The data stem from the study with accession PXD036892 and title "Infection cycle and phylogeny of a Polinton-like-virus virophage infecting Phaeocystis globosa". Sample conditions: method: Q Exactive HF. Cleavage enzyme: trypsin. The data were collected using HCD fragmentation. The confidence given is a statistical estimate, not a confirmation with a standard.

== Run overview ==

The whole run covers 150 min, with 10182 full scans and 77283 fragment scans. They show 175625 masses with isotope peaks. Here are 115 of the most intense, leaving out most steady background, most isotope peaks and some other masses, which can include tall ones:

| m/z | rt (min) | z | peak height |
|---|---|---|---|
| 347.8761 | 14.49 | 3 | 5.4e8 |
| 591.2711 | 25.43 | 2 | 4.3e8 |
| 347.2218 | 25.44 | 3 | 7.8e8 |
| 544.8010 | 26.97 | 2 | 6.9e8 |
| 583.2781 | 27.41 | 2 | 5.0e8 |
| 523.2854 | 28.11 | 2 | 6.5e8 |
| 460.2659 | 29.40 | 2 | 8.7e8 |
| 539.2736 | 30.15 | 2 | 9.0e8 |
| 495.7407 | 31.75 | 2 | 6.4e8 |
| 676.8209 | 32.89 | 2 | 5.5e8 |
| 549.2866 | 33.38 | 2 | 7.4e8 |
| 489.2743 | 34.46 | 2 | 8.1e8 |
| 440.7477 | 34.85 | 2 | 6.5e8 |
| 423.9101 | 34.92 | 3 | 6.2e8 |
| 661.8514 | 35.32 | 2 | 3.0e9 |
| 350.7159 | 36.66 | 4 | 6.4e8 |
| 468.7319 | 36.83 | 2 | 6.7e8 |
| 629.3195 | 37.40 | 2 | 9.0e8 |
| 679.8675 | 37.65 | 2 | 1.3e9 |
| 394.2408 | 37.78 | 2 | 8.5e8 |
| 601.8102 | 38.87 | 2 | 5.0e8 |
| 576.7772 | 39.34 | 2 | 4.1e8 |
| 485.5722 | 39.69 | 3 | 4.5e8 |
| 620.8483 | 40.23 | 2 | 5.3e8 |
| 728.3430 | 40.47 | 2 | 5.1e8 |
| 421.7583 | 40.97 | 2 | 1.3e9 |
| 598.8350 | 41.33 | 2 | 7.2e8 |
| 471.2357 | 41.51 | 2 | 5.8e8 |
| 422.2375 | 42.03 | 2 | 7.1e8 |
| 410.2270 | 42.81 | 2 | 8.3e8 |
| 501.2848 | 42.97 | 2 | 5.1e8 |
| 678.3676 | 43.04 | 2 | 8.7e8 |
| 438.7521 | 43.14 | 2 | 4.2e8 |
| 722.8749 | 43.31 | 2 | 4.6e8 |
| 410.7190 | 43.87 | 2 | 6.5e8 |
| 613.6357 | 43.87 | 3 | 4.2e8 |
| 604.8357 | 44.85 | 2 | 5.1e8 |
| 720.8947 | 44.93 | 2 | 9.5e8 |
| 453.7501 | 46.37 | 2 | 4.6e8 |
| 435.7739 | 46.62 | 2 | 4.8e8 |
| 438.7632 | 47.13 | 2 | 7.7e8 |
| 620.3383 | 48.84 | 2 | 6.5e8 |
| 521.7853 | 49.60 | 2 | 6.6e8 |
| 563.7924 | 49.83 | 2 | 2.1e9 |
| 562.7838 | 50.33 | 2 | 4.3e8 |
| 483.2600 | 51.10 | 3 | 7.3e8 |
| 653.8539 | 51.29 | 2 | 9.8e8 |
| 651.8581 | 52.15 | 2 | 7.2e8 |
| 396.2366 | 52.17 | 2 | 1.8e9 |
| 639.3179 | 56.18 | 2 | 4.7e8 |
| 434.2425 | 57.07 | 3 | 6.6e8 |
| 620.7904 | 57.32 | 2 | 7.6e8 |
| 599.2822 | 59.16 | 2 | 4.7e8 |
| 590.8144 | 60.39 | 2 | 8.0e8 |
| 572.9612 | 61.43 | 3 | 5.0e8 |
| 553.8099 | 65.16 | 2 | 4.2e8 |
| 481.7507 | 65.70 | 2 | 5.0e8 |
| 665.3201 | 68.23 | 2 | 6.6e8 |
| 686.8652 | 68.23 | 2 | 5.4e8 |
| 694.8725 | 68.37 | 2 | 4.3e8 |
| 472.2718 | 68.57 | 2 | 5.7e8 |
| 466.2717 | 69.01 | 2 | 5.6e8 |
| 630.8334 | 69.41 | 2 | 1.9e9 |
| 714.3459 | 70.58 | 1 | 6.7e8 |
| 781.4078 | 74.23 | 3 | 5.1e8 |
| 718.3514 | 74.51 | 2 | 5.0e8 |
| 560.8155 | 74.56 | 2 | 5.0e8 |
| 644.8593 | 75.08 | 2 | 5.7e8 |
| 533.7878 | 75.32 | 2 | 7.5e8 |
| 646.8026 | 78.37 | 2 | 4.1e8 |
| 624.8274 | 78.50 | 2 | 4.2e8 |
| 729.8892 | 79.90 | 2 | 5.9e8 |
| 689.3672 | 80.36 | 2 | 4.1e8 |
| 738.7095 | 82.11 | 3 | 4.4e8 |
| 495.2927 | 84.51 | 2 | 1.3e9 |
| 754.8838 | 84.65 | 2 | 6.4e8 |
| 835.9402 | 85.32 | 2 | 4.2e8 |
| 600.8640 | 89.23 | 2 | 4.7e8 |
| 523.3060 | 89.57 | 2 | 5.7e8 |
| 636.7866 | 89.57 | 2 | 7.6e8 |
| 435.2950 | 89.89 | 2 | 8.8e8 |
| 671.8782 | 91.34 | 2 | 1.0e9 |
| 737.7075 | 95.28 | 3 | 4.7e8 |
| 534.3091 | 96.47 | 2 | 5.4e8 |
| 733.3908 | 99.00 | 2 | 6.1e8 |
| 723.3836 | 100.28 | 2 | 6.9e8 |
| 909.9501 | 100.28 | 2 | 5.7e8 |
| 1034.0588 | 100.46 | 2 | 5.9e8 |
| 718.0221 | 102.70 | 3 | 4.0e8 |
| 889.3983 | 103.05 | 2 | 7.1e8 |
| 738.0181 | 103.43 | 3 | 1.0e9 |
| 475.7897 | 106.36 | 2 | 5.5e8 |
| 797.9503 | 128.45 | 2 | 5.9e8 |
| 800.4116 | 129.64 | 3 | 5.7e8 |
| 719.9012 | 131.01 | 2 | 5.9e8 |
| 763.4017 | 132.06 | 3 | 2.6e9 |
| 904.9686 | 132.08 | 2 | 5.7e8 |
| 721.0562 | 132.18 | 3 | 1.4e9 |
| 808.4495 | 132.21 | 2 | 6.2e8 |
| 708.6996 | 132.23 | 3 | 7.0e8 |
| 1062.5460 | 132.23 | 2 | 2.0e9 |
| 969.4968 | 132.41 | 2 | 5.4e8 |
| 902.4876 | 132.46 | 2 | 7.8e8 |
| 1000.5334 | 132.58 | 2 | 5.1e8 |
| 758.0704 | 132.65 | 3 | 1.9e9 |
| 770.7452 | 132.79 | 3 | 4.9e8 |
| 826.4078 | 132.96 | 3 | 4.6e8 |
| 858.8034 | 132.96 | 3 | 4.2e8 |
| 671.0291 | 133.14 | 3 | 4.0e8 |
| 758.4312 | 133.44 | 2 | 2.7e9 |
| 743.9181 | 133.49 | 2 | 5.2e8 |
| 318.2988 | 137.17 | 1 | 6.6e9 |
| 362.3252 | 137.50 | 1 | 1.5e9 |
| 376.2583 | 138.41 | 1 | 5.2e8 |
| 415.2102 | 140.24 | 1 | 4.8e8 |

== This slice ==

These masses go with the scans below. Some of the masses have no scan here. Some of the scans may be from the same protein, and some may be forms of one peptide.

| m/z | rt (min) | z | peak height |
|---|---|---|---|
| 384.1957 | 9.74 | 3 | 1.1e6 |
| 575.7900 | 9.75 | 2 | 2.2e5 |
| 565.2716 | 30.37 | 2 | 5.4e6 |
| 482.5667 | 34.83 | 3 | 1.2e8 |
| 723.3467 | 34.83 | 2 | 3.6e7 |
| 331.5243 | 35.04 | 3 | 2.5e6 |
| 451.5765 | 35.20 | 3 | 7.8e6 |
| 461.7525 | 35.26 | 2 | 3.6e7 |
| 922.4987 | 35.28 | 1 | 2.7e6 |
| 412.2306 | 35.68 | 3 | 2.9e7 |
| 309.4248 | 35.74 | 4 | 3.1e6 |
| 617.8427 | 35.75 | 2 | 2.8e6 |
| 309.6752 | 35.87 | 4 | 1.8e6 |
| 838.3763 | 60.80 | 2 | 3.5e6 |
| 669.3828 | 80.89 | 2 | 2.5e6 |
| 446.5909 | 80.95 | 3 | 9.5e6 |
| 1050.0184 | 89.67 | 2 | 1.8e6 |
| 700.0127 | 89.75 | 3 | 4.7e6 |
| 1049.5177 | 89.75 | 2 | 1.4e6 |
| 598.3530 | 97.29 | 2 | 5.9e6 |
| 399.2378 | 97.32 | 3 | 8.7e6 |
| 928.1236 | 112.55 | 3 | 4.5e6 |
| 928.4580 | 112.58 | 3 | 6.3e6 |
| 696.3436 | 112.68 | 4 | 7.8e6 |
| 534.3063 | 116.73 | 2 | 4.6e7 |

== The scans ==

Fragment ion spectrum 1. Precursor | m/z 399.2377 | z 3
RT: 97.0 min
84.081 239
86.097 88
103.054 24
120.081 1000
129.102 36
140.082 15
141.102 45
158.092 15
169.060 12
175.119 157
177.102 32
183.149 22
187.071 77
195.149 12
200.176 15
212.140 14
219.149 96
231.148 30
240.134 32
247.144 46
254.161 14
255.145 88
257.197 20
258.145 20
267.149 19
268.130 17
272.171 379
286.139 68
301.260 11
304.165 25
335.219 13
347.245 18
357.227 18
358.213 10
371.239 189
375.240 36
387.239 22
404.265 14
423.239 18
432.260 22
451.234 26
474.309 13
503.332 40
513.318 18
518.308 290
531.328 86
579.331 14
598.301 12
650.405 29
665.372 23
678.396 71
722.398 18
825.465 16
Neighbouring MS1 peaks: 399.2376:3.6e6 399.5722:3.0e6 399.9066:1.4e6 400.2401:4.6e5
Proposed peptides:
1. KVFVGFFVPR (confident)
Protein: Polyadenylate-binding protein (PANT1444_LOCUS11531, A0A7S0ETD6, Phaeocystis antarctica)
Peak assignments: 120.08 F immonium, 272.17 y2, 518.31 y4, 84.08 K-NH3 immonium, 371.24 y3, 175.12 y1, 219.15 int. VF-CO, 255.15 y2-NH3, 531.33 b5, 678.40 b6, 247.14 int. VF, 503.33 a5, 375.24 b3, 650.41 a6, 451.23 int. FVGF, 304.17 int. FVG, 665.37 y5, 357.23 b3-H2O, 722.40 y6, 513.32 b5-H2O, 347.25 a3, 825.47 b7, 200.18 a2, 158.09 y1-NH3, 254.16 y2-H2O, 474.31 b4, 358.21 b3-NH3

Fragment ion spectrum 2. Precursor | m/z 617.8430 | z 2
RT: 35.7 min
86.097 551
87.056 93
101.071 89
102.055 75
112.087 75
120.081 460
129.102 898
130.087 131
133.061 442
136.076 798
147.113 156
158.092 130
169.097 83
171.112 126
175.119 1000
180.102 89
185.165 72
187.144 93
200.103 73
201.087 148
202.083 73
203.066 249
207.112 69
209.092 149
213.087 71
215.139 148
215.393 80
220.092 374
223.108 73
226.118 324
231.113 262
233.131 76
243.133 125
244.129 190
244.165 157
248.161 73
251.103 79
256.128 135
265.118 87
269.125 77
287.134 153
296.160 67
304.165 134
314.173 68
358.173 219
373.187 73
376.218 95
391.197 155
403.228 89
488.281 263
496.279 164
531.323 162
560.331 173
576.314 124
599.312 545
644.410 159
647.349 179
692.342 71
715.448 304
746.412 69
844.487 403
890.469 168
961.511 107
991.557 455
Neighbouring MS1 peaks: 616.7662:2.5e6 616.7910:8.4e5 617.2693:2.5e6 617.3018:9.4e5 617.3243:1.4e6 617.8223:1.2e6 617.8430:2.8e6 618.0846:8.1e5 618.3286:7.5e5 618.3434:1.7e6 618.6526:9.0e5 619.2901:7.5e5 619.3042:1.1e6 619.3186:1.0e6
Proposed peptides:
1. DKFEALKVER (confident)
Protein: Polyadenylate-binding protein (PANT1444_LOCUS11531, A0A7S0ETD6, Phaeocystis antarctica)
Peak assignments: 175.12 y1, 86.10 L/I immonium, 120.08 F immonium, 991.56 y8, 844.49 y7, 226.12 b2-H2O, 715.45 y6, 244.13 b2, 560.33 y9²⁺, 496.28 y8²⁺, 531.32 y4, 644.41 y5, 391.20 b3, 287.13 y2-NH3, 304.17 y2, 158.09 y1-NH3, 403.23 y3, 112.09 R-NH3 immonium, 102.06 E immonium, 373.19 b3-H2O, 314.17 int. EAL, 296.16 int. EAL-H2O

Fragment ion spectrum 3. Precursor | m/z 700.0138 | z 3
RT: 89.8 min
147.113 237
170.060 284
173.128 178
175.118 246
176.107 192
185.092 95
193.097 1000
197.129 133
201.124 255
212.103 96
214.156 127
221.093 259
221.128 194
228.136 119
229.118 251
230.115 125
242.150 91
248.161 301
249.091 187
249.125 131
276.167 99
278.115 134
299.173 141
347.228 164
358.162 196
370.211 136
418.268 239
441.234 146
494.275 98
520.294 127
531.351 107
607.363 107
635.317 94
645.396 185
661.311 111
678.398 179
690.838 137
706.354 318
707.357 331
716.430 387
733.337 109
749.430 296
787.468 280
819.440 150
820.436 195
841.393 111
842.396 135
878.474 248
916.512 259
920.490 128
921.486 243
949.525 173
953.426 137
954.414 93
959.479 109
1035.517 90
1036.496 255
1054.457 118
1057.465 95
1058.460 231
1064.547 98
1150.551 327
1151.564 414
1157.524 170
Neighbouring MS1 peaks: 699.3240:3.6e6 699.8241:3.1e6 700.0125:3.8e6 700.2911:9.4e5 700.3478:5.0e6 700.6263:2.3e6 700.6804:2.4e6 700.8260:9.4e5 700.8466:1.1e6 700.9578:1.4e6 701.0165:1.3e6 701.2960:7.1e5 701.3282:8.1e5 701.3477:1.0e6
Proposed peptides:
1. GYGFVHYETQEAANLAVTK (confident)
Protein: Polyadenylate-binding protein (PANT1444_LOCUS11531, A0A7S0ETD6, Phaeocystis antarctica)
Peak assignments: 193.10 a2, 716.43 y7, 248.16 y2, 787.47 y8, 916.51 y9, 221.09 b2, 201.12 y4-NH3²⁺, 418.27 y4, 147.11 y1, 645.40 y6, 347.23 y3, 299.17 int. ANL, 953.43 b8, 370.21 int. AANL, 278.12 b3, 1054.46 b9, 661.31 b6, 531.35 y5

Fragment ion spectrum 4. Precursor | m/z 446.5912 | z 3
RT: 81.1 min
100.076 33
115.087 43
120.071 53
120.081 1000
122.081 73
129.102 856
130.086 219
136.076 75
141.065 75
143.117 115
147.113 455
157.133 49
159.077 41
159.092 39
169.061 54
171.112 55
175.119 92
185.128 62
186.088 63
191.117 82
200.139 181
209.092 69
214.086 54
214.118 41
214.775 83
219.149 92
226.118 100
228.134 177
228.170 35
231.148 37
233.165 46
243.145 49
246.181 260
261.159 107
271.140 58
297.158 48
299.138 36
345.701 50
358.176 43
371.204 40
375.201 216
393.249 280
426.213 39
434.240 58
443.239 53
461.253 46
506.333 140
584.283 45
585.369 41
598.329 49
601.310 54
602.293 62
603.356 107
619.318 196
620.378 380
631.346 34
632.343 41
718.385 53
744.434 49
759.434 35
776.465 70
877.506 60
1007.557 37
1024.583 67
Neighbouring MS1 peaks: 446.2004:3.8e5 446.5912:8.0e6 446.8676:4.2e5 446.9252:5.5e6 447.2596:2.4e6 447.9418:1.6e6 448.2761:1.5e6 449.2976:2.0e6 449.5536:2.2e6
Proposed peptides:
1. ANKFTGVNLFVK (confident)
Protein: Polyadenylate-binding protein (PANT1444_LOCUS11531, A0A7S0ETD6, Phaeocystis antarctica)
Peak assignments: 120.08 F immonium, 129.10 y1-H2O, 147.11 y1, 620.38 y5, 393.25 y3, 246.18 y2, 130.09 y1-NH3, 375.20 int. NLF, 619.32 b6, 200.14 int. NL-CO, 228.13 int. NL, 506.33 y4, 261.16 int. LF, 603.36 y5-NH3, 141.07 int. TG-H2O, 776.47 y7, 1024.58 y9, 186.09 b2, 602.29 b6-NH3, 877.51 y8, 271.14 int. GVN, 434.24 int. KFTG, 169.06 b2-NH3, 601.31 b6-H2O, 443.24 b4-H2O, 718.39 b7, 243.15 int. NK, 297.16 b3-NH3, 461.25 b4, 233.17 int. LF-CO, 214.12 int. VN, 159.08 int. TG, 1007.56 y9-NH3, 228.17 y2-H2O, 759.43 y7-NH3

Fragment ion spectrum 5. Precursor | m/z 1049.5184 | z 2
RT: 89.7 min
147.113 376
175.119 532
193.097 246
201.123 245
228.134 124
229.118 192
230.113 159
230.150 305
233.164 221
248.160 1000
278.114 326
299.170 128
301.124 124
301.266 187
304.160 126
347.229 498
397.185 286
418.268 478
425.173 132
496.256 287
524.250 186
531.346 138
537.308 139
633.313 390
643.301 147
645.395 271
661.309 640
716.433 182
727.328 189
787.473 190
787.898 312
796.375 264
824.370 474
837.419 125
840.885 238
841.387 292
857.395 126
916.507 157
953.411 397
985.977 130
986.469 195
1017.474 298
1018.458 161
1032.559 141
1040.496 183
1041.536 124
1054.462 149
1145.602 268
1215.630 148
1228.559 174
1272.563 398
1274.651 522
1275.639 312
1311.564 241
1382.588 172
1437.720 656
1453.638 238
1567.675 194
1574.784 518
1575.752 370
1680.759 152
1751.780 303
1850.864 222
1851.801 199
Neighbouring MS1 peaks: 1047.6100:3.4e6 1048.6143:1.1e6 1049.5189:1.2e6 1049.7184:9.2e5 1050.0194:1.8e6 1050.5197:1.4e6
The same neutral mass as scan 3, at another charge and at about the same time. The peaks in common include scan 3's y2, y3, y4, y5, y6, y7, y8 and y9.
Proposed peptides:
1. GYGFVHYETQEAANLAVTK (confident)
Protein: Polyadenylate-binding protein (PANT1444_LOCUS11531, A0A7S0ETD6, Phaeocystis antarctica)
Peak assignments: 248.16 y2, 1437.72 y13, 661.31 b6, 1274.65 y12, 1574.78 y14, 347.23 y3, 418.27 y4, 824.37 b7, 953.41 b8, 633.31 a6, 147.11 y1, 278.11 b3, 787.90 y14²⁺, 230.15 y2-H2O, 1751.78 b16, 841.39 b15²⁺ M+1, 496.26 a5, 645.40 y6, 1145.60 y11, 796.38 a7, 193.10 a2, 201.12 int. VT, 1311.56 b11, 1453.64 b13, 840.89 b15²⁺, 1850.86 b17, 1567.68 b14, 787.47 y8, 727.33 b13²⁺, 524.25 b5, 1040.50 precursor-H2O²⁺, 716.43 y7, 1382.59 b12, 230.11 int. TQ, 916.51 y9, 1680.76 b15, 1054.46 b9, 643.30 b6-H2O, 531.35 y5, 299.17 int. ANL, 837.42 y15²⁺, 228.13 int. NL

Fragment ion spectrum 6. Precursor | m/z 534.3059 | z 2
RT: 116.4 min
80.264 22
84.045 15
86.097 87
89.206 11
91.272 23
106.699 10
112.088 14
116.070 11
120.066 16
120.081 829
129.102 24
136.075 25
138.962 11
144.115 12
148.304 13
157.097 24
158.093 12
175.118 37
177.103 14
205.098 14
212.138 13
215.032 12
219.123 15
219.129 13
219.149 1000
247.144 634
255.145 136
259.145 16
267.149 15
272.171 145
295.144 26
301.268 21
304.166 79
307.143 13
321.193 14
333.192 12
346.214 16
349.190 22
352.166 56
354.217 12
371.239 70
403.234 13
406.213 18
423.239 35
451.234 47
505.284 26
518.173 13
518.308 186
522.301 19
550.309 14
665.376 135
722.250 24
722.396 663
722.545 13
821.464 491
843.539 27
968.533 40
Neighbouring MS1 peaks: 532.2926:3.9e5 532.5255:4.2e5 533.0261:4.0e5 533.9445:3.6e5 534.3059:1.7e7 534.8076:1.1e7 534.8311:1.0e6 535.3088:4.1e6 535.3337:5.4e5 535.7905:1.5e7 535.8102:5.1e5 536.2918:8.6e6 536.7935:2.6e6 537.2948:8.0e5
Relative to scan 1, the neutral mass is about 128.09 Da lighter. The peaks in common include that scan's y1, y2, y3, y4, y5 and y6. Moved by the same mass: scan 1's b3 to 247.14 (b2 here), b4 to 346.21 (b3 here), b5 to 403.23 (b4 here).
Proposed peptides:
1. VFVGFFVPR (confident)
Protein: Polyadenylate-binding protein (PANT1444_LOCUS11531, A0A7S0ETD6, Phaeocystis antarctica)
Peak assignments: 219.15 a2, 120.08 F immonium, 722.40 y6, 247.14 b2, 821.46 y7, 518.31 y4, 272.17 y2, 255.15 y2-NH3, 665.38 y5, 304.17 int. FVG, 371.24 y3, 352.17 int. GFF, 451.23 int. FVGF, 968.53 y8, 175.12 y1, 295.14 int. FF, 157.10 int. VG, 129.10 int. VG-CO, 346.21 b3, 267.15 int. FF-CO, 177.10 int. GF-CO, 205.10 int. GF, 112.09 R-NH3 immonium, 403.23 b4, 333.19 y5²⁺, 354.22 y3-NH3, 158.09 y1-NH3

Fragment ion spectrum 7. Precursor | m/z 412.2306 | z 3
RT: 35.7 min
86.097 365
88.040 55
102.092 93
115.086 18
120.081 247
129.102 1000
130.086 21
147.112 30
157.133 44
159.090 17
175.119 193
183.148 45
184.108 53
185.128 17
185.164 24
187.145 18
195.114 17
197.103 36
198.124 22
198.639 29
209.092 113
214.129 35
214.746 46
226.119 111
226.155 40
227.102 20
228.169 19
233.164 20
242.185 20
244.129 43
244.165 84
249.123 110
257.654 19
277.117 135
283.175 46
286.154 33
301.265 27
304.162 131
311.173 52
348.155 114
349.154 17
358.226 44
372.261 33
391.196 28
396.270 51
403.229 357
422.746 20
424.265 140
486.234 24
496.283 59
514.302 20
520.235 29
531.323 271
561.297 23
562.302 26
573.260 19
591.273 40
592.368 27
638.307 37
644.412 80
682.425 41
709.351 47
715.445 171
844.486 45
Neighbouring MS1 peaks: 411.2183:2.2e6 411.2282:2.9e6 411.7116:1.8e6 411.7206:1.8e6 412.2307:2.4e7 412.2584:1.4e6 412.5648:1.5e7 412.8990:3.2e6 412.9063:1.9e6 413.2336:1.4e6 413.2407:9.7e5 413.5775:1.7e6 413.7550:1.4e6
Same neutral mass as scan 2, in a different charge state and at about the same time. Shared peaks include that scan's y1, y2, y3, y4, y5, y6, y7 and y8²⁺.
Proposed peptides:
1. DKFEALKVER (confident)
Protein: Polyadenylate-binding protein (PANT1444_LOCUS11531, A0A7S0ETD6, Phaeocystis antarctica)
Peak assignments: 86.10 L/I immonium, 403.23 y3, 531.32 y4, 120.08 F immonium, 175.12 y1, 715.45 y6, 277.12 int. FE, 304.16 y2, 348.16 int. FEA, 226.12 b2-H2O, 249.12 int. FE-CO, 644.41 y5, 496.28 y8²⁺, 88.04 a1, 844.49 y7, 157.13 int. AL-CO, 358.23 y6²⁺, 244.13 b2, 591.27 b5, 286.15 y2-H2O, 520.24 b4, 391.20 b3, 514.30 y4-NH3, 422.75 y7²⁺, 227.10 b2-NH3, 242.19 int. LK, 257.65 y4-NH3²⁺, 228.17 int. KV, 573.26 b5-H2O, 185.13 int. AL

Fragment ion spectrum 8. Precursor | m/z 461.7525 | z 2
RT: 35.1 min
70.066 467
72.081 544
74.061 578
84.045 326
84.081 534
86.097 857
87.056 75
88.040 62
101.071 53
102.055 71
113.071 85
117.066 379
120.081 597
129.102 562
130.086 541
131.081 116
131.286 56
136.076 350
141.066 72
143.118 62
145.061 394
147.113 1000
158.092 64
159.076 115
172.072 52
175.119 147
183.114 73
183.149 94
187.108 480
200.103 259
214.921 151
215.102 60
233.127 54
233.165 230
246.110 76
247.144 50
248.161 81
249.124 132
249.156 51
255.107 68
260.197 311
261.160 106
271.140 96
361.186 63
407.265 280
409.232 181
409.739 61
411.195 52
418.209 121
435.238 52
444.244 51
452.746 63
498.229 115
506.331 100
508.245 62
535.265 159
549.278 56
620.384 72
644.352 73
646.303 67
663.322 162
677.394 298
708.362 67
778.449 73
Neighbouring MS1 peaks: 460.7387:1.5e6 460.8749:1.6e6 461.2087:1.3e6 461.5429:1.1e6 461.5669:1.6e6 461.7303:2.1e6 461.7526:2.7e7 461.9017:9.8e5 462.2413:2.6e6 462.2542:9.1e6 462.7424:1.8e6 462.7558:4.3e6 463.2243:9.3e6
Proposed peptides:
1. SGTGNVFIK (confident)
Protein: Polyadenylate-binding protein (PANT1444_LOCUS11531, A0A7S0ETD6, Phaeocystis antarctica)
Peak assignments: 147.11 y1, 86.10 L/I immonium, 120.08 F immonium, 74.06 T immonium, 129.10 y1-H2O, 72.08 V immonium, 130.09 y1-NH3, 84.08 K-NH3 immonium, 145.06 b2, 117.07 a2, 260.20 y2, 677.39 y6, 407.27 y3, 233.17 int. FI-CO, 409.23 y8-H2O²⁺, 663.32 b7, 418.21 int. GNVF, 131.08 int. GT-CO, 159.08 int. GT, 498.23 b6-H2O, 261.16 int. FI, 506.33 y4, 271.14 int. GNV, 246.11 b3, 87.06 N immonium, 778.45 y7, 141.07 int. GT-H2O, 620.38 y5, 361.19 int. NVF, 452.75 precursor-H2O²⁺, 172.07 int. GN, 247.14 int. VF

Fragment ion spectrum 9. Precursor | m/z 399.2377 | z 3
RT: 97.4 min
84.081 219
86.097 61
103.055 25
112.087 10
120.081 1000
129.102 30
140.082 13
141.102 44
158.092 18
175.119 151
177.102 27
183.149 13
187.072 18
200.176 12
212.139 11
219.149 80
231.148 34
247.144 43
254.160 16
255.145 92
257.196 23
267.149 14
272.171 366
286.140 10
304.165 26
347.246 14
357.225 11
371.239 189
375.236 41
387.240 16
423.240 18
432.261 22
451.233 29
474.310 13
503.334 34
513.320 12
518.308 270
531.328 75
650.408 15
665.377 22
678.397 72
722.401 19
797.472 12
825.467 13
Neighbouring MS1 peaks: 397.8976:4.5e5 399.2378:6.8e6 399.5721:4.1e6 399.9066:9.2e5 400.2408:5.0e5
Same precursor as scan 1 and at about the same time. Recurring here: scan 1's b6, b7, y1, y2, y3, y4, y5 and y6.
Proposed peptides:
1. KVFVGFFVPR (confident)
Protein: Polyadenylate-binding protein (PANT1444_LOCUS11531, A0A7S0ETD6, Phaeocystis antarctica)
Peak assignments: 120.08 F immonium, 272.17 y2, 518.31 y4, 84.08 K-NH3 immonium, 371.24 y3, 175.12 y1, 255.15 y2-NH3, 219.15 int. VF-CO, 531.33 b5, 678.40 b6, 247.14 int. VF, 375.24 b3, 503.33 a5, 451.23 int. FVGF, 304.17 int. FVG, 665.38 y5, 722.40 y6, 158.09 y1-NH3, 254.16 y2-H2O, 347.25 a3, 825.47 b7, 474.31 b4, 200.18 a2, 513.32 b5-H2O, 797.47 a7, 357.23 b3-H2O, 112.09 R-NH3 immonium

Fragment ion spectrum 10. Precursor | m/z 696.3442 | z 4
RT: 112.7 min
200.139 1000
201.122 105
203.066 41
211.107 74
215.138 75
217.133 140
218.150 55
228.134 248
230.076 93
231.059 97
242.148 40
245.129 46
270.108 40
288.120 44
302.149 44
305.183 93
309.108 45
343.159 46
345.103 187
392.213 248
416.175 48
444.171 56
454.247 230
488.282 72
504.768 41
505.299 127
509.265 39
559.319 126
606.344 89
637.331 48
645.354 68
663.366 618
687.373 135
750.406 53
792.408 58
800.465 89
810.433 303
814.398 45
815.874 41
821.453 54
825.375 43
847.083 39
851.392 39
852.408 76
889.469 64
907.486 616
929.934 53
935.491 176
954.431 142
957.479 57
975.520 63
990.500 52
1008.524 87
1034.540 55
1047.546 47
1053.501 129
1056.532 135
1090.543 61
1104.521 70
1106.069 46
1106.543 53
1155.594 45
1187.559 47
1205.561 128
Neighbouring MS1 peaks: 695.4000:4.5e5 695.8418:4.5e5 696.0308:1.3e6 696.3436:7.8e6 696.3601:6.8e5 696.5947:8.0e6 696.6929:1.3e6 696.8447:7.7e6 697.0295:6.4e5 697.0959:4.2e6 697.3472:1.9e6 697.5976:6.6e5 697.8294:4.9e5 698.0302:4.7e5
Proposed peptides:
1. NLDDNVDDEKLREAFTPFGTISSAK (confident)
Protein: Polyadenylate-binding protein (PANT1444_LOCUS11531, A0A7S0ETD6, Phaeocystis antarctica)
Peak assignments: 200.14 a2, 663.37 y7, 907.49 y9, 810.43 y8, 392.21 y4, 228.13 b2, 454.25 y9²⁺, 345.10 int. DDN, 217.13 int. PF-CO, 1056.53 y19²⁺, 505.30 y5, 201.12 y2-NH3, 231.06 int. DD, 230.08 int. DN, 305.18 y3, 606.34 y6, 1008.52 y10, 852.41 y23³⁺, 215.14 int. TI, 211.11 b2-NH3, 645.35 y7-H2O, 889.47 y9-H2O, 444.17 int. DDNV, 218.15 y2, 929.93 b16-NH3²⁺, 990.50 y18-NH3²⁺, 1047.55 y19-H2O²⁺, 1187.56 b21-NH3²⁺, 245.13 int. PF, 343.16 b3, 1106.07 y20²⁺, 1155.59 y11, 814.40 b14²⁺, 302.15 int. PFG, 203.07 int. DD-CO, 504.77 y10²⁺

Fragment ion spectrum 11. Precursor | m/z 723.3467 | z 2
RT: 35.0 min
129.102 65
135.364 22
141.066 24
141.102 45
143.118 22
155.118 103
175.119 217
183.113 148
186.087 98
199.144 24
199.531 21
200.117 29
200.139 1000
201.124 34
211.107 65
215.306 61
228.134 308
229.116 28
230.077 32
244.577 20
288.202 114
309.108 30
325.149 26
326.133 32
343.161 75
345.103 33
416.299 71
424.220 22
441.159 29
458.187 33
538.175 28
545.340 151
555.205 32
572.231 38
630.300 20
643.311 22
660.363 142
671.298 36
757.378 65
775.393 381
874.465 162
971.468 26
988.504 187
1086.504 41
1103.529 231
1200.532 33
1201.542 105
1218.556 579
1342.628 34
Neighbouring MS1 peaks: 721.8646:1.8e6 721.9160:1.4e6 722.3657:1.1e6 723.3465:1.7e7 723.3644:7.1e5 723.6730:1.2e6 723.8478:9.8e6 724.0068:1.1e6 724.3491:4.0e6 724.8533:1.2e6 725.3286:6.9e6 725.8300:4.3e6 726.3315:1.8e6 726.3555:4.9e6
Proposed peptides:
1. NLDDNVDDEKLR (confident)
Protein: Polyadenylate-binding protein (PANT1444_LOCUS11531, A0A7S0ETD6, Phaeocystis antarctica)
Peak assignments: 200.14 a2, 1218.56 y10, 775.39 y6, 228.13 b2, 1103.53 y9, 175.12 y1, 988.50 y8, 874.47 y7, 545.34 y4, 660.36 y5, 288.20 y2, 1201.54 y10-NH3, 343.16 b3, 416.30 y3, 211.11 b2-NH3, 757.38 y6-H2O, 1086.50 y9-NH3, 572.23 b5, 671.30 b6, 201.12 int. LD-CO, 458.19 b4, 345.10 int. DDN, 326.13 b3-NH3, 555.21 b5-NH3, 230.08 int. DN, 441.16 b4-NH3, 229.12 int. LD, 325.15 b3-H2O

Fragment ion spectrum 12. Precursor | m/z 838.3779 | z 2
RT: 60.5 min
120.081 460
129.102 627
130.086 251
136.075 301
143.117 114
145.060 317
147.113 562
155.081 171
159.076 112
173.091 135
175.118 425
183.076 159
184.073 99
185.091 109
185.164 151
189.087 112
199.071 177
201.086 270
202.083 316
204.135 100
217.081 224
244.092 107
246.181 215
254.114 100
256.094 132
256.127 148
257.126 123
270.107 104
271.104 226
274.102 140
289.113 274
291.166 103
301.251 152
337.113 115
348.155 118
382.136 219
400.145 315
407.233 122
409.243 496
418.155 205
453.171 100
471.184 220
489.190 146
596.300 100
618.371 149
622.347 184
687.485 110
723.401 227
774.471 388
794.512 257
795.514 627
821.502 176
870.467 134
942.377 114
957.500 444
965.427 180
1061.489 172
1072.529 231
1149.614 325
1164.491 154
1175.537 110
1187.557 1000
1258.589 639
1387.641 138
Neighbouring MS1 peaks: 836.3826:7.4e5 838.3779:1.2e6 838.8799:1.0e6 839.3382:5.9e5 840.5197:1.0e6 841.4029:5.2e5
Proposed peptides:
1. SGGSEAN[+0.9840]DSFTNVYVK (confident)
Protein: Polyadenylate-binding protein (PANT1444_LOCUS11531, A0A7S0ETD6, Phaeocystis antarctica)
Peak assignments: 1187.56 y10, 1258.59 y11, 129.10 y1-H2O, 147.11 y1, 409.24 y3, 120.08 F immonium, 957.50 y8, 145.06 b2, 202.08 b3, 400.15 b5-H2O, 136.08 Y immonium, 289.11 b4, 201.09 int. EA, 130.09 y1-NH3, 1072.53 y9, 723.40 y6, 271.10 b4-H2O, 217.08 int. SE, 471.18 b6-H2O, 246.18 y2, 418.16 b5, 199.07 int. SE-H2O, 183.08 int. EA-H2O, 489.19 b6, 274.10 int. GSE, 1387.64 y12, 173.09 int. EA-CO, 870.47 y7, 256.09 int. GSE-H2O, 189.09 int. SE-CO, 184.07 b3-H2O

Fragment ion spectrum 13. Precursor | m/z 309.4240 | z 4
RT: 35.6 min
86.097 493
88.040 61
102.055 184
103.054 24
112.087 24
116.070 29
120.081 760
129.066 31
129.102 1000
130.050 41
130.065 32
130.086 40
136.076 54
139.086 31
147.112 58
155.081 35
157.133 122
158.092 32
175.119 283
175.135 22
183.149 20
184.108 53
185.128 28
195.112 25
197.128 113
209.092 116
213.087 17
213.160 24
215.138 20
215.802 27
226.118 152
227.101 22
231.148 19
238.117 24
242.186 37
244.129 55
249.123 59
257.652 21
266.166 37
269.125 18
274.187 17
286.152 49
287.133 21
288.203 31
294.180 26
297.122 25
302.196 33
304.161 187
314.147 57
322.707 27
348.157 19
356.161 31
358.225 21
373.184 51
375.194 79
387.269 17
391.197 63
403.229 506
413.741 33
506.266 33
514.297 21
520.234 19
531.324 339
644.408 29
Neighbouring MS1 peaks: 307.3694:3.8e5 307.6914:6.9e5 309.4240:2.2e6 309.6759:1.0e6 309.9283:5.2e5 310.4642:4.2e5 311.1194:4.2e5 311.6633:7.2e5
The same neutral mass as scan 7, in a different charge state and at about the same time. Recurring here: scan 7's b2, b3, y1, y2, y3, y4, y5 and y6²⁺.
Proposed peptides:
1. DKFEALKVER (confident)
Protein: Polyadenylate-binding protein (PANT1444_LOCUS11531, A0A7S0ETD6, Phaeocystis antarctica)
Peak assignments: 120.08 F immonium, 403.23 y3, 86.10 L/I immonium, 531.32 y4, 175.12 y1, 304.16 y2, 102.06 E immonium, 226.12 b2-H2O, 157.13 int. AL-CO, 391.20 b3, 88.04 a1, 244.13 b2, 373.18 b3-H2O, 286.15 y2-H2O, 242.19 int. LK, 266.17 y4²⁺, 413.74 y7-H2O²⁺, 158.09 y1-NH3, 644.41 y5, 185.13 int. AL, 322.71 y5²⁺, 112.09 R-NH3 immonium, 227.10 b2-NH3, 257.65 y4-NH3²⁺, 358.23 y6²⁺, 287.13 y2-NH3, 514.30 y4-NH3, 348.16 int. FEA

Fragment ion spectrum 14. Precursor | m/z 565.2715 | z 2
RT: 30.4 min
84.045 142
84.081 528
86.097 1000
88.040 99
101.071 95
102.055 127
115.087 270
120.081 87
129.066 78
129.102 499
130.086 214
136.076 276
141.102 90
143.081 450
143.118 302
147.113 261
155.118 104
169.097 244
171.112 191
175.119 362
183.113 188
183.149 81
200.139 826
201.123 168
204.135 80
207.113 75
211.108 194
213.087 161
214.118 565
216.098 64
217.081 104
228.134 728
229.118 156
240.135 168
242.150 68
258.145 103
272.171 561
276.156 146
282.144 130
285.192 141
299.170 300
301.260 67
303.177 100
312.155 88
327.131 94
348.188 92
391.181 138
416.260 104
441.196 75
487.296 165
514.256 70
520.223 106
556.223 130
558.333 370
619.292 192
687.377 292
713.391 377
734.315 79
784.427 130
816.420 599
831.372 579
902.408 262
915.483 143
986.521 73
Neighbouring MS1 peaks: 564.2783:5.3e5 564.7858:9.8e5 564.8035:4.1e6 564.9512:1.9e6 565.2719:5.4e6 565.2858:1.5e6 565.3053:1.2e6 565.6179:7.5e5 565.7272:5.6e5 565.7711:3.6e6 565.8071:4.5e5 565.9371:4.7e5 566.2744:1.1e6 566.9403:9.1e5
Proposed peptides:
1. NLAPDVEDEK (confident)
Protein: Polyadenylate-binding protein (PANT1444_LOCUS11531, A0A7S0ETD6, Phaeocystis antarctica)
Peak assignments: 86.10 L/I immonium, 200.14 a2, 228.13 b2, 831.37 y7, 84.08 K-NH3 immonium, 129.10 y1-H2O, 299.17 b3, 902.41 y8, 147.11 y1, 130.09 y1-NH3, 211.11 b2-NH3, 619.29 y5, 276.16 y2, 84.05 E-H2O immonium, 391.18 y3, 282.14 b3-NH3, 556.22 int. PDVED, 102.06 E immonium, 520.22 y4, 258.15 y2-H2O, 88.04 D immonium, 312.16 int. PDV, 734.32 y6, 441.20 int. PDVE

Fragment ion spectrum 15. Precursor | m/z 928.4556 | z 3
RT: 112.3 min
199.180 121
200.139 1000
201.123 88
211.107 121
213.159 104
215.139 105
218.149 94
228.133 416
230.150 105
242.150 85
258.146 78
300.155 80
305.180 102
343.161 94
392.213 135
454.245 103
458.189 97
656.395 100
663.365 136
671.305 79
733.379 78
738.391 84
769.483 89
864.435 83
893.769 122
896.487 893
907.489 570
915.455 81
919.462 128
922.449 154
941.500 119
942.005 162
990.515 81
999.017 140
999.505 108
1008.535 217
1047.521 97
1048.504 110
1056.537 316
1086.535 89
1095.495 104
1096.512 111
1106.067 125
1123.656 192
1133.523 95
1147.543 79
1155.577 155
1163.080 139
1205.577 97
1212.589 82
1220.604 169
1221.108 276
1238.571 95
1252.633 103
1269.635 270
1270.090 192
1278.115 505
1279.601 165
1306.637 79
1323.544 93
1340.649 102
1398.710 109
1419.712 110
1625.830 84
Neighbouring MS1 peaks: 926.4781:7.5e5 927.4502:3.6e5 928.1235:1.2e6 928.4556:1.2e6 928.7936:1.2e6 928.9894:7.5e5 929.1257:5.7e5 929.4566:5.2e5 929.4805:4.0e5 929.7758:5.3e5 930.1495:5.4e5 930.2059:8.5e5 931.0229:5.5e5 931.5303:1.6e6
Proposed peptides:
1. NLDDNVDDEKLREAFTPFGTISSAK at M+1 (confident)
Protein: Polyadenylate-binding protein (PANT1444_LOCUS11531, A0A7S0ETD6, Phaeocystis antarctica)
Peak assignments: 200.14 a2, 907.49 y9, 1278.12 y23²⁺, 228.13 b2, 1056.54 y19²⁺, 1221.11 y22²⁺ M+1, 1008.54 y10, 1220.60 y22²⁺, 942.01 y17²⁺ M+1, 922.45 precursor-NH3³⁺, 999.02 y18²⁺, 1163.08 y21²⁺, 663.37 y7, 392.21 y4, 1106.07 y20²⁺, 211.11 b2-NH3, 941.50 y17²⁺, 230.15 int. EK-CO, 215.14 int. TI, 454.25 y9²⁺, 305.18 y3, 1047.52 y19-H2O²⁺, 458.19 b4, 218.15 y2, 343.16 b3, 201.12 y2-NH3, 990.52 y10-H2O, 671.31 b6, 258.15 int. EK

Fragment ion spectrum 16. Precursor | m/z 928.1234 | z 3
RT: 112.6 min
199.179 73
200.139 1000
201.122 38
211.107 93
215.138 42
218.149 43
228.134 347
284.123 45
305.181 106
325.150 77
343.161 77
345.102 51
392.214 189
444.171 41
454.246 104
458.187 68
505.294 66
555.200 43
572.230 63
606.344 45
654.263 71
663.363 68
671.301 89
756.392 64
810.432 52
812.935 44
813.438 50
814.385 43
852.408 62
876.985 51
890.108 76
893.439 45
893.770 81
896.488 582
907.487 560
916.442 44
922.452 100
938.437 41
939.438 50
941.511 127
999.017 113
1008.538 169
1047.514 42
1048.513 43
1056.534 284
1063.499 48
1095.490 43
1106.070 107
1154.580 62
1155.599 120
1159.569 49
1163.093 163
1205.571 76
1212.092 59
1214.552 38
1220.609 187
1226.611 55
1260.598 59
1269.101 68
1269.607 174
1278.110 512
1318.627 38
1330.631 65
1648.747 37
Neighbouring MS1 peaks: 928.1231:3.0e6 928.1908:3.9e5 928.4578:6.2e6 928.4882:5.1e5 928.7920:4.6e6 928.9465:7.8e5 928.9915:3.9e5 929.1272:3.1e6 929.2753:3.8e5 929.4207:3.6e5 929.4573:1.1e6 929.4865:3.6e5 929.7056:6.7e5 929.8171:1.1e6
Same neutral mass as scan 10, in a different charge state and at about the same time. Recurring here: that scan's y8, y9, y9²⁺, y10, y11, y19²⁺, y20²⁺ and y23³⁺.
Proposed peptides:
1. NLDDNVDDEKLREAFTPFGTISSAK (confident)
Protein: Polyadenylate-binding protein (PANT1444_LOCUS11531, A0A7S0ETD6, Phaeocystis antarctica)
Peak assignments: 200.14 a2, 907.49 y9, 1278.11 y23²⁺, 228.13 b2, 1056.53 y19²⁺, 392.21 y4, 1220.61 y22²⁺, 1269.61 y23-NH3²⁺, 1008.54 y10, 1163.09 y21²⁺, 941.51 y17²⁺, 1155.60 y11, 999.02 y18²⁺, 1106.07 y20²⁺, 305.18 y3, 454.25 y9²⁺, 922.45 precursor-NH3³⁺, 211.11 b2-NH3, 671.30 b6, 325.15 b3-H2O, 343.16 b3, 890.11 y24³⁺, 654.26 b6-NH3, 663.36 y7, 1269.10 y23-H2O²⁺, 458.19 b4, 505.29 y5, 756.39 y14²⁺, 572.23 b5, 852.41 y23³⁺, 1154.58 y21-NH3²⁺, 1212.09 y22-NH3²⁺, 810.43 y8, 345.10 int. DDN, 876.99 y16²⁺, 813.44 y15²⁺ M+1, 606.34 y6, 812.94 y15²⁺, 218.15 y2, 814.39 b14²⁺, 555.20 b5-NH3, 1047.51 y19-H2O²⁺, 215.14 int. TI, 444.17 int. DDNV, 938.44 b16²⁺, 1318.63 b24²⁺, 201.12 y2-NH3

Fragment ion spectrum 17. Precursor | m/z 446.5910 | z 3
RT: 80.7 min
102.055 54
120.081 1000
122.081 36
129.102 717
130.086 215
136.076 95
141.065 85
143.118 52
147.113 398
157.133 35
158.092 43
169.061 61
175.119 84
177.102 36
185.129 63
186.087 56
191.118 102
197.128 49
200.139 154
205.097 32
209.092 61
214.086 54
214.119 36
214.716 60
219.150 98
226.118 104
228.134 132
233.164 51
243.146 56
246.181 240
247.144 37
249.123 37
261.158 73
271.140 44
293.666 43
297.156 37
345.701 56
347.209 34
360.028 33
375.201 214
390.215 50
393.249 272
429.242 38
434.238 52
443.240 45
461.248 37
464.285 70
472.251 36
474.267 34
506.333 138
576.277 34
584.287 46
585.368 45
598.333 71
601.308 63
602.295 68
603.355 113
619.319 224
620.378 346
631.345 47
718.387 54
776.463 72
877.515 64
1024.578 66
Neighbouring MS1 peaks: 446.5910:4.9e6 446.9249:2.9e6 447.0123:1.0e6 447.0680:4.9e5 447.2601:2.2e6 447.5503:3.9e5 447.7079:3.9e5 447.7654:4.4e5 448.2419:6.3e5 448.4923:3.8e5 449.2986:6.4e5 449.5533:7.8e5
Same precursor as scan 4 and at about the same time. Recurring here: scan 4's y1, y2, y3, y4, y5, y7, y8 and y9.
Proposed peptides:
1. ANKFTGVNLFVK (confident)
Protein: Polyadenylate-binding protein (PANT1444_LOCUS11531, A0A7S0ETD6, Phaeocystis antarctica)
Peak assignments: 120.08 F immonium, 129.10 y1-H2O, 147.11 y1, 620.38 y5, 393.25 y3, 246.18 y2, 619.32 b6, 130.09 y1-NH3, 375.20 int. NLF, 200.14 int. NL-CO, 506.33 y4, 228.13 int. NL, 603.36 y5-NH3, 219.15 int. FV-CO, 261.16 int. LF, 776.46 y7, 602.30 b6-NH3, 1024.58 y9, 877.52 y8, 601.31 b6-H2O, 169.06 b2-NH3, 186.09 b2, 243.15 int. NK, 718.39 b7, 434.24 int. KFTG, 233.16 int. LF-CO, 390.22 int. NKF, 197.13 y3²⁺, 443.24 b4-H2O, 271.14 int. GVN, 158.09 a2, 249.12 int. FT, 461.25 b4, 297.16 b3-NH3, 247.14 int. FV, 214.12 int. VN

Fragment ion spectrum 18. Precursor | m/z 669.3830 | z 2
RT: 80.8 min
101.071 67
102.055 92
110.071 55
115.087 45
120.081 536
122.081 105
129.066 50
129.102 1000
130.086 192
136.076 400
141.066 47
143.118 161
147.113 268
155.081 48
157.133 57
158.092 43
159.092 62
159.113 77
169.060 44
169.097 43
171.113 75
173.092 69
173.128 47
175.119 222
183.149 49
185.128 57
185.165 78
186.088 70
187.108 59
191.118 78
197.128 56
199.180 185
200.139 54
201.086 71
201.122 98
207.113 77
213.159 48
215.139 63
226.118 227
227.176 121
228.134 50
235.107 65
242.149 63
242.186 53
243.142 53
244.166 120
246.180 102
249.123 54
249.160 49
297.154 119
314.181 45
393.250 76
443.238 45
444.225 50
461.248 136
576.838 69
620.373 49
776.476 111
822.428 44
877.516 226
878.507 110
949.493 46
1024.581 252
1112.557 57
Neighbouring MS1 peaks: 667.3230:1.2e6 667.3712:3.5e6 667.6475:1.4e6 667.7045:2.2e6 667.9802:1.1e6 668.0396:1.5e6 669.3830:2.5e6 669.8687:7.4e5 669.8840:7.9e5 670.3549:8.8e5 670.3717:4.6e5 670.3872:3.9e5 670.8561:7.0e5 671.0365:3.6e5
The same neutral mass as scan 17, in a different charge state and at about the same time. The peaks in common include scan 17's b4, y1, y2, y3, y5, y7, y8 and y9.
Proposed peptides:
1. ANKFTGVNLFVK (confident)
Protein: Polyadenylate-binding protein (PANT1444_LOCUS11531, A0A7S0ETD6, Phaeocystis antarctica)
Peak assignments: 129.10 y1-H2O, 120.08 F immonium, 147.11 y1, 1024.58 y9, 877.52 y8, 130.09 y1-NH3, 461.25 b4, 297.15 b3-NH3, 776.48 y7, 246.18 y2, 393.25 y3, 186.09 b2, 576.84 y10²⁺, 444.23 b4-NH3, 620.37 y5, 443.24 b4-H2O, 314.18 b3, 169.06 b2-NH3, 158.09 a2

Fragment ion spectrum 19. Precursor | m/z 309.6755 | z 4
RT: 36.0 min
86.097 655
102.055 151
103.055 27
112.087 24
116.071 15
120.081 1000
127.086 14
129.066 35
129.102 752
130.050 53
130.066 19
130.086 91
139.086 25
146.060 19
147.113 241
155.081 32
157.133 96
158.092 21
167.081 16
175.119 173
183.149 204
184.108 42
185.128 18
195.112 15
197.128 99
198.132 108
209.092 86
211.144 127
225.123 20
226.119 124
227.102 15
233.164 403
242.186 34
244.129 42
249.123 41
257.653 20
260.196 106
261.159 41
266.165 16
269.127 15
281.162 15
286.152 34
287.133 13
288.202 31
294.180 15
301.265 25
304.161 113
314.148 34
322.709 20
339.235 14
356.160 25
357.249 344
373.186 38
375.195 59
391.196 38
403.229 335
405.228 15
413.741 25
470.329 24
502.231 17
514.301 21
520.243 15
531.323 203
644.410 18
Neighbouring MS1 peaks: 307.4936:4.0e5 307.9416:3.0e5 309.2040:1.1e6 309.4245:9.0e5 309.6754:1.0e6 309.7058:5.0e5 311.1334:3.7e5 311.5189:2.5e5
Proposed peptides:
1. DKFEALKVER at M+1 (confident)
Protein: Polyadenylate-binding protein (PANT1444_LOCUS11531, A0A7S0ETD6, Phaeocystis antarctica)
Peak assignments: 120.08 F immonium, 86.10 L/I immonium, 403.23 y3, 531.32 y4, 175.12 y1, 102.06 E immonium, 226.12 b2-H2O, 304.16 y2, 157.13 int. AL-CO, 244.13 b2, 373.19 b3-H2O, 391.20 b3, 286.15 y2-H2O, 242.19 int. LK, 413.74 y7-H2O²⁺, 112.09 R-NH3 immonium, 158.09 y1-NH3, 514.30 y4-NH3, 257.65 y4-NH3²⁺, 322.71 y5²⁺, 185.13 int. AL, 644.41 y5, 502.23 b4-H2O, 266.17 y4²⁺, 227.10 b2-NH3, 520.24 b4, 287.13 y2-NH3

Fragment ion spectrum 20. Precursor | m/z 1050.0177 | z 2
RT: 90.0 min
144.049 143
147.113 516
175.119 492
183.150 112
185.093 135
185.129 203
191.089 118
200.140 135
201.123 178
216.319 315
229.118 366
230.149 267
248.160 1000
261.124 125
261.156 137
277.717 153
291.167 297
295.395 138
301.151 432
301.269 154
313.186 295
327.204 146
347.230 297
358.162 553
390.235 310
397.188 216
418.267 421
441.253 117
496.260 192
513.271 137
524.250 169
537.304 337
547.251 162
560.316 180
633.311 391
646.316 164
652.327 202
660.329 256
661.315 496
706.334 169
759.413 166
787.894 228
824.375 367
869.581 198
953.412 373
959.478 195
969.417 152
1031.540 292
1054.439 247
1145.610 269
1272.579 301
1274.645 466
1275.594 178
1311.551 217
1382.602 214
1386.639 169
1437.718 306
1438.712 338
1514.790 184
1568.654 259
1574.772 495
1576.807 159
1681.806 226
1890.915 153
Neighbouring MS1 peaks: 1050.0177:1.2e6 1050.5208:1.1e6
Proposed peptides:
1. GYGFVHYETQEAANLAVTK at M+1 (confident)
Protein: Polyadenylate-binding protein (PANT1444_LOCUS11531, A0A7S0ETD6, Phaeocystis antarctica)
Peak assignments: 248.16 y2, 147.11 y1, 661.32 b6, 1574.77 y14, 1274.65 y12, 418.27 y4, 633.31 a6, 953.41 b8, 824.38 b7, 1438.71 y13 M+1, 1437.72 y13, 347.23 y3, 1145.61 y11, 230.15 y2-H2O, 787.89 y14²⁺, 1311.55 b11, 1382.60 b12, 524.25 b5

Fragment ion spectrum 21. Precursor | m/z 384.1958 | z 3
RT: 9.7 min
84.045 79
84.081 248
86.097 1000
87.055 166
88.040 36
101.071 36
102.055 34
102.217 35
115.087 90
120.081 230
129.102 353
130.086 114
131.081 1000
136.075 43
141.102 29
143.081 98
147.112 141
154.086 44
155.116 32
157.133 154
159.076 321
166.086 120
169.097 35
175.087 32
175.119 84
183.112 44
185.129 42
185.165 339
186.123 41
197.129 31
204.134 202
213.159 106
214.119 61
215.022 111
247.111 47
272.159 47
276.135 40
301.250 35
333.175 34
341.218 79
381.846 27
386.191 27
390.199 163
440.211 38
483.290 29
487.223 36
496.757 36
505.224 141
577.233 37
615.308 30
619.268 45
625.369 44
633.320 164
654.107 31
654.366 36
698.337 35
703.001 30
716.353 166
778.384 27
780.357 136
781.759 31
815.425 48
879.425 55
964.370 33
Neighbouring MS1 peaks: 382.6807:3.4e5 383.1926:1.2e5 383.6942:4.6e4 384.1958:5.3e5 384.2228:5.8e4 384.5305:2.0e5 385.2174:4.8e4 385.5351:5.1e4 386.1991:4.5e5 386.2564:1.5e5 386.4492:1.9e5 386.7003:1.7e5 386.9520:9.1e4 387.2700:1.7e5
Proposed peptides:
1. SAIVM[+15.9949]KDGEGK (confident)
Protein: Polyadenylate-binding protein (PANT1444_LOCUS11531, A0A7S0ETD6, Phaeocystis antarctica)
Peak assignments: 131.08 a2, 86.10 L/I immonium, 129.10 y1-H2O, 185.17 int. IV-CO, 159.08 b2, 84.08 K-NH3 immonium, 204.13 y2, 716.35 y7-CH4SO, 633.32 y6, 390.20 y4, 157.13 int. AI-CO, 147.11 y1, 505.22 y5, 780.36 y7, 130.09 y1-NH3, 213.16 int. IV, 84.05 E-H2O immonium, 879.43 y8, 815.43 y8-CH4SO, 247.11 int. VM[+15.9949], 272.16 b3, 185.13 int. AI, 186.12 y2-H2O, 276.14 int. M[+15.9949]K, 440.21 y8²⁺, 88.04 D immonium, 496.76 y9²⁺, 333.18 y3, 102.06 E immonium, 615.31 y6-H2O

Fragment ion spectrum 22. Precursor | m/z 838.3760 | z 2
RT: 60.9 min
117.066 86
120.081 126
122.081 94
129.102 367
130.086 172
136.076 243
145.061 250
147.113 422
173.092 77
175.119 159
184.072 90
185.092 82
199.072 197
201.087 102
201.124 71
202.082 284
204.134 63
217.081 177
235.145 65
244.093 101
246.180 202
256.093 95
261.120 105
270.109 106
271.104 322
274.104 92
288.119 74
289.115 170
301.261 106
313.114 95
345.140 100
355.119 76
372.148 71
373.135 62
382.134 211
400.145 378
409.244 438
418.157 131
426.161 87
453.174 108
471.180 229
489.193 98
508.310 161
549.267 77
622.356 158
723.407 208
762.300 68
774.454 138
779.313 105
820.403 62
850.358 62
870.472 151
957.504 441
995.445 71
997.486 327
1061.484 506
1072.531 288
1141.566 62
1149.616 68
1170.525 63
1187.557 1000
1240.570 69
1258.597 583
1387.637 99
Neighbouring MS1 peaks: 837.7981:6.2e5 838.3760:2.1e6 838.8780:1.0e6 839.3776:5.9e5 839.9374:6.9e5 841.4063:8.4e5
The same precursor as scan 12 and at about the same time. The peaks in common include scan 12's y3, y6, y7, y8, y9, y10, y11 and y12.
Proposed peptides:
1. SGGSEAN[+0.9840]DSFTNVYVK (confident)
Protein: Polyadenylate-binding protein (PANT1444_LOCUS11531, A0A7S0ETD6, Phaeocystis antarctica)
Peak assignments: 1187.56 y10, 1258.60 y11, 957.50 y8, 409.24 y3, 147.11 y1, 400.15 b5-H2O, 129.10 y1-H2O, 271.10 b4-H2O, 1072.53 y9, 202.08 b3, 145.06 b2, 136.08 Y immonium, 471.18 b6-H2O, 723.41 y6, 246.18 y2, 199.07 int. SE-H2O, 217.08 int. SE, 130.09 y1-NH3, 289.12 b4, 508.31 y4, 622.36 y5, 870.47 y7, 418.16 b5, 120.08 F immonium, 270.11 int. SEA-H2O, 261.12 a4, 201.09 int. EA, 345.14 int. GSEA, 1387.64 y12, 489.19 b6, 256.09 int. GSE-H2O, 274.10 int. GSE, 184.07 b3-H2O, 117.07 a2, 173.09 int. EA-CO, 288.12 int. SEA, 1170.53 y10-NH3

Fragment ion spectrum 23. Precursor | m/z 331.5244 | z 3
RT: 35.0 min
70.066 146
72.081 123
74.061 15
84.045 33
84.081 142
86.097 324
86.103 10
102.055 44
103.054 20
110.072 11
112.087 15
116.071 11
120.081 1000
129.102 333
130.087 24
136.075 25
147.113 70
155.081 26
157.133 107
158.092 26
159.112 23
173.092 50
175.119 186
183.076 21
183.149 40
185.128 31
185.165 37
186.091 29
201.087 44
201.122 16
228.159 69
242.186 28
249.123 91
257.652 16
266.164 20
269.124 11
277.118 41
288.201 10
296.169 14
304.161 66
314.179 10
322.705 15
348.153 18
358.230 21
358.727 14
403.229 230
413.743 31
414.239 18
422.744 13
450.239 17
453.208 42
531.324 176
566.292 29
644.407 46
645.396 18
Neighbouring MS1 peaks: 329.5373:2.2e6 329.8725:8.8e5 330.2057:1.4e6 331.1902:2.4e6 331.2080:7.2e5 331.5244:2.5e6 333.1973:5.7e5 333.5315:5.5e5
Proposed peptides:
1. FEALKVER at M+1 (confident)
Protein: Polyadenylate-binding protein (PANT1444_LOCUS11531, A0A7S0ETD6, Phaeocystis antarctica)
Peak assignments: 120.08 F immonium, 86.10 L/I immonium, 403.23 y3, 175.12 y1, 531.32 y4, 84.08 K-NH3 immonium, 72.08 V immonium, 157.13 int. AL-CO, 249.12 a2, 304.16 y2, 173.09 int. EA-CO, 644.41 y5, 201.09 int. EA, 102.06 E immonium, 277.12 b2, 84.05 E-H2O immonium, 413.74 y7-H2O²⁺, 185.13 int. AL, 242.19 int. LK, 158.09 y1-NH3, 358.23 y6²⁺, 183.08 int. EA-H2O, 266.16 y4²⁺, 348.15 b3, 257.65 y4-NH3²⁺, 112.09 R-NH3 immonium, 322.71 y5²⁺, 422.74 y7²⁺

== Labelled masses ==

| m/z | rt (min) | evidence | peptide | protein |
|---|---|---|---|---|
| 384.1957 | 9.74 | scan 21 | SAIVM[+15.9949]KDGEGK | Polyadenylate-binding protein (A0A7S0ETD6) |
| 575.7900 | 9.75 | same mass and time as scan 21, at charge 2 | SAIVM[+15.9949]KDGEGK | Polyadenylate-binding protein (A0A7S0ETD6) |
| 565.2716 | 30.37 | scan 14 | NLAPDVEDEK | Polyadenylate-binding protein (A0A7S0ETD6) |
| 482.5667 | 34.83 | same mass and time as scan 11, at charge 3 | NLDDNVDDEKLR | Polyadenylate-binding protein (A0A7S0ETD6) |
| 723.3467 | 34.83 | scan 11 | NLDDNVDDEKLR | Polyadenylate-binding protein (A0A7S0ETD6) |
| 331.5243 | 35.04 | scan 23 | FEALKVER at M+1 | Polyadenylate-binding protein (A0A7S0ETD6) |
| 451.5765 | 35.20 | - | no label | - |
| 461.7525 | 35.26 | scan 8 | SGTGNVFIK | Polyadenylate-binding protein (A0A7S0ETD6) |
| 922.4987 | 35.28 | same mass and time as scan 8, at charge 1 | SGTGNVFIK | Polyadenylate-binding protein (A0A7S0ETD6) |
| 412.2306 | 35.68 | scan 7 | DKFEALKVER | Polyadenylate-binding protein (A0A7S0ETD6) |
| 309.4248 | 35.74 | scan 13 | DKFEALKVER | Polyadenylate-binding protein (A0A7S0ETD6) |
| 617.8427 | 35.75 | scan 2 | DKFEALKVER | Polyadenylate-binding protein (A0A7S0ETD6) |
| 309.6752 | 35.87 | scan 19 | DKFEALKVER at M+1 | Polyadenylate-binding protein (A0A7S0ETD6) |
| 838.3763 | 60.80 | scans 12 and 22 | SGGSEAN[+0.9840]DSFTNVYVK | Polyadenylate-binding protein (A0A7S0ETD6) |
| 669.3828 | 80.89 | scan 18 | ANKFTGVNLFVK | Polyadenylate-binding protein (A0A7S0ETD6) |
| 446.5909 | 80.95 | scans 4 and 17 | ANKFTGVNLFVK | Polyadenylate-binding protein (A0A7S0ETD6) |
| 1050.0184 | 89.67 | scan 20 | GYGFVHYETQEAANLAVTK at M+1 | Polyadenylate-binding protein (A0A7S0ETD6) |
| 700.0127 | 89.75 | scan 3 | GYGFVHYETQEAANLAVTK | Polyadenylate-binding protein (A0A7S0ETD6) |
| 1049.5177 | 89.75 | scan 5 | GYGFVHYETQEAANLAVTK | Polyadenylate-binding protein (A0A7S0ETD6) |
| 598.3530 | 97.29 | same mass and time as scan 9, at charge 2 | KVFVGFFVPR | Polyadenylate-binding protein (A0A7S0ETD6) |
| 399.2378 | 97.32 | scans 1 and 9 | KVFVGFFVPR | Polyadenylate-binding protein (A0A7S0ETD6) |
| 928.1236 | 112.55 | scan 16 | NLDDNVDDEKLREAFTPFGTISSAK | Polyadenylate-binding protein (A0A7S0ETD6) |
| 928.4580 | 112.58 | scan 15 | NLDDNVDDEKLREAFTPFGTISSAK at M+1 | Polyadenylate-binding protein (A0A7S0ETD6) |
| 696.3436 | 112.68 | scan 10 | NLDDNVDDEKLREAFTPFGTISSAK | Polyadenylate-binding protein (A0A7S0ETD6) |
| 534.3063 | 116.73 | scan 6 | VFVGFFVPR | Polyadenylate-binding protein (A0A7S0ETD6) |

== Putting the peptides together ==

- Scans 1, 2, 3, 4, 5, 6, 7, 8, 9, 10, 11, 12, 13, 14, 15, 16, 17, 18, 19, 20, 21, 22 and 23: 12 peptides of Polyadenylate-binding protein (PANT1444_LOCUS11531, A0A7S0ETD6, Phaeocystis antarctica). These scans cover residues 40-48, 84-102, 112-121, 125-150, 163-173 and 222-268 of its 572 residues.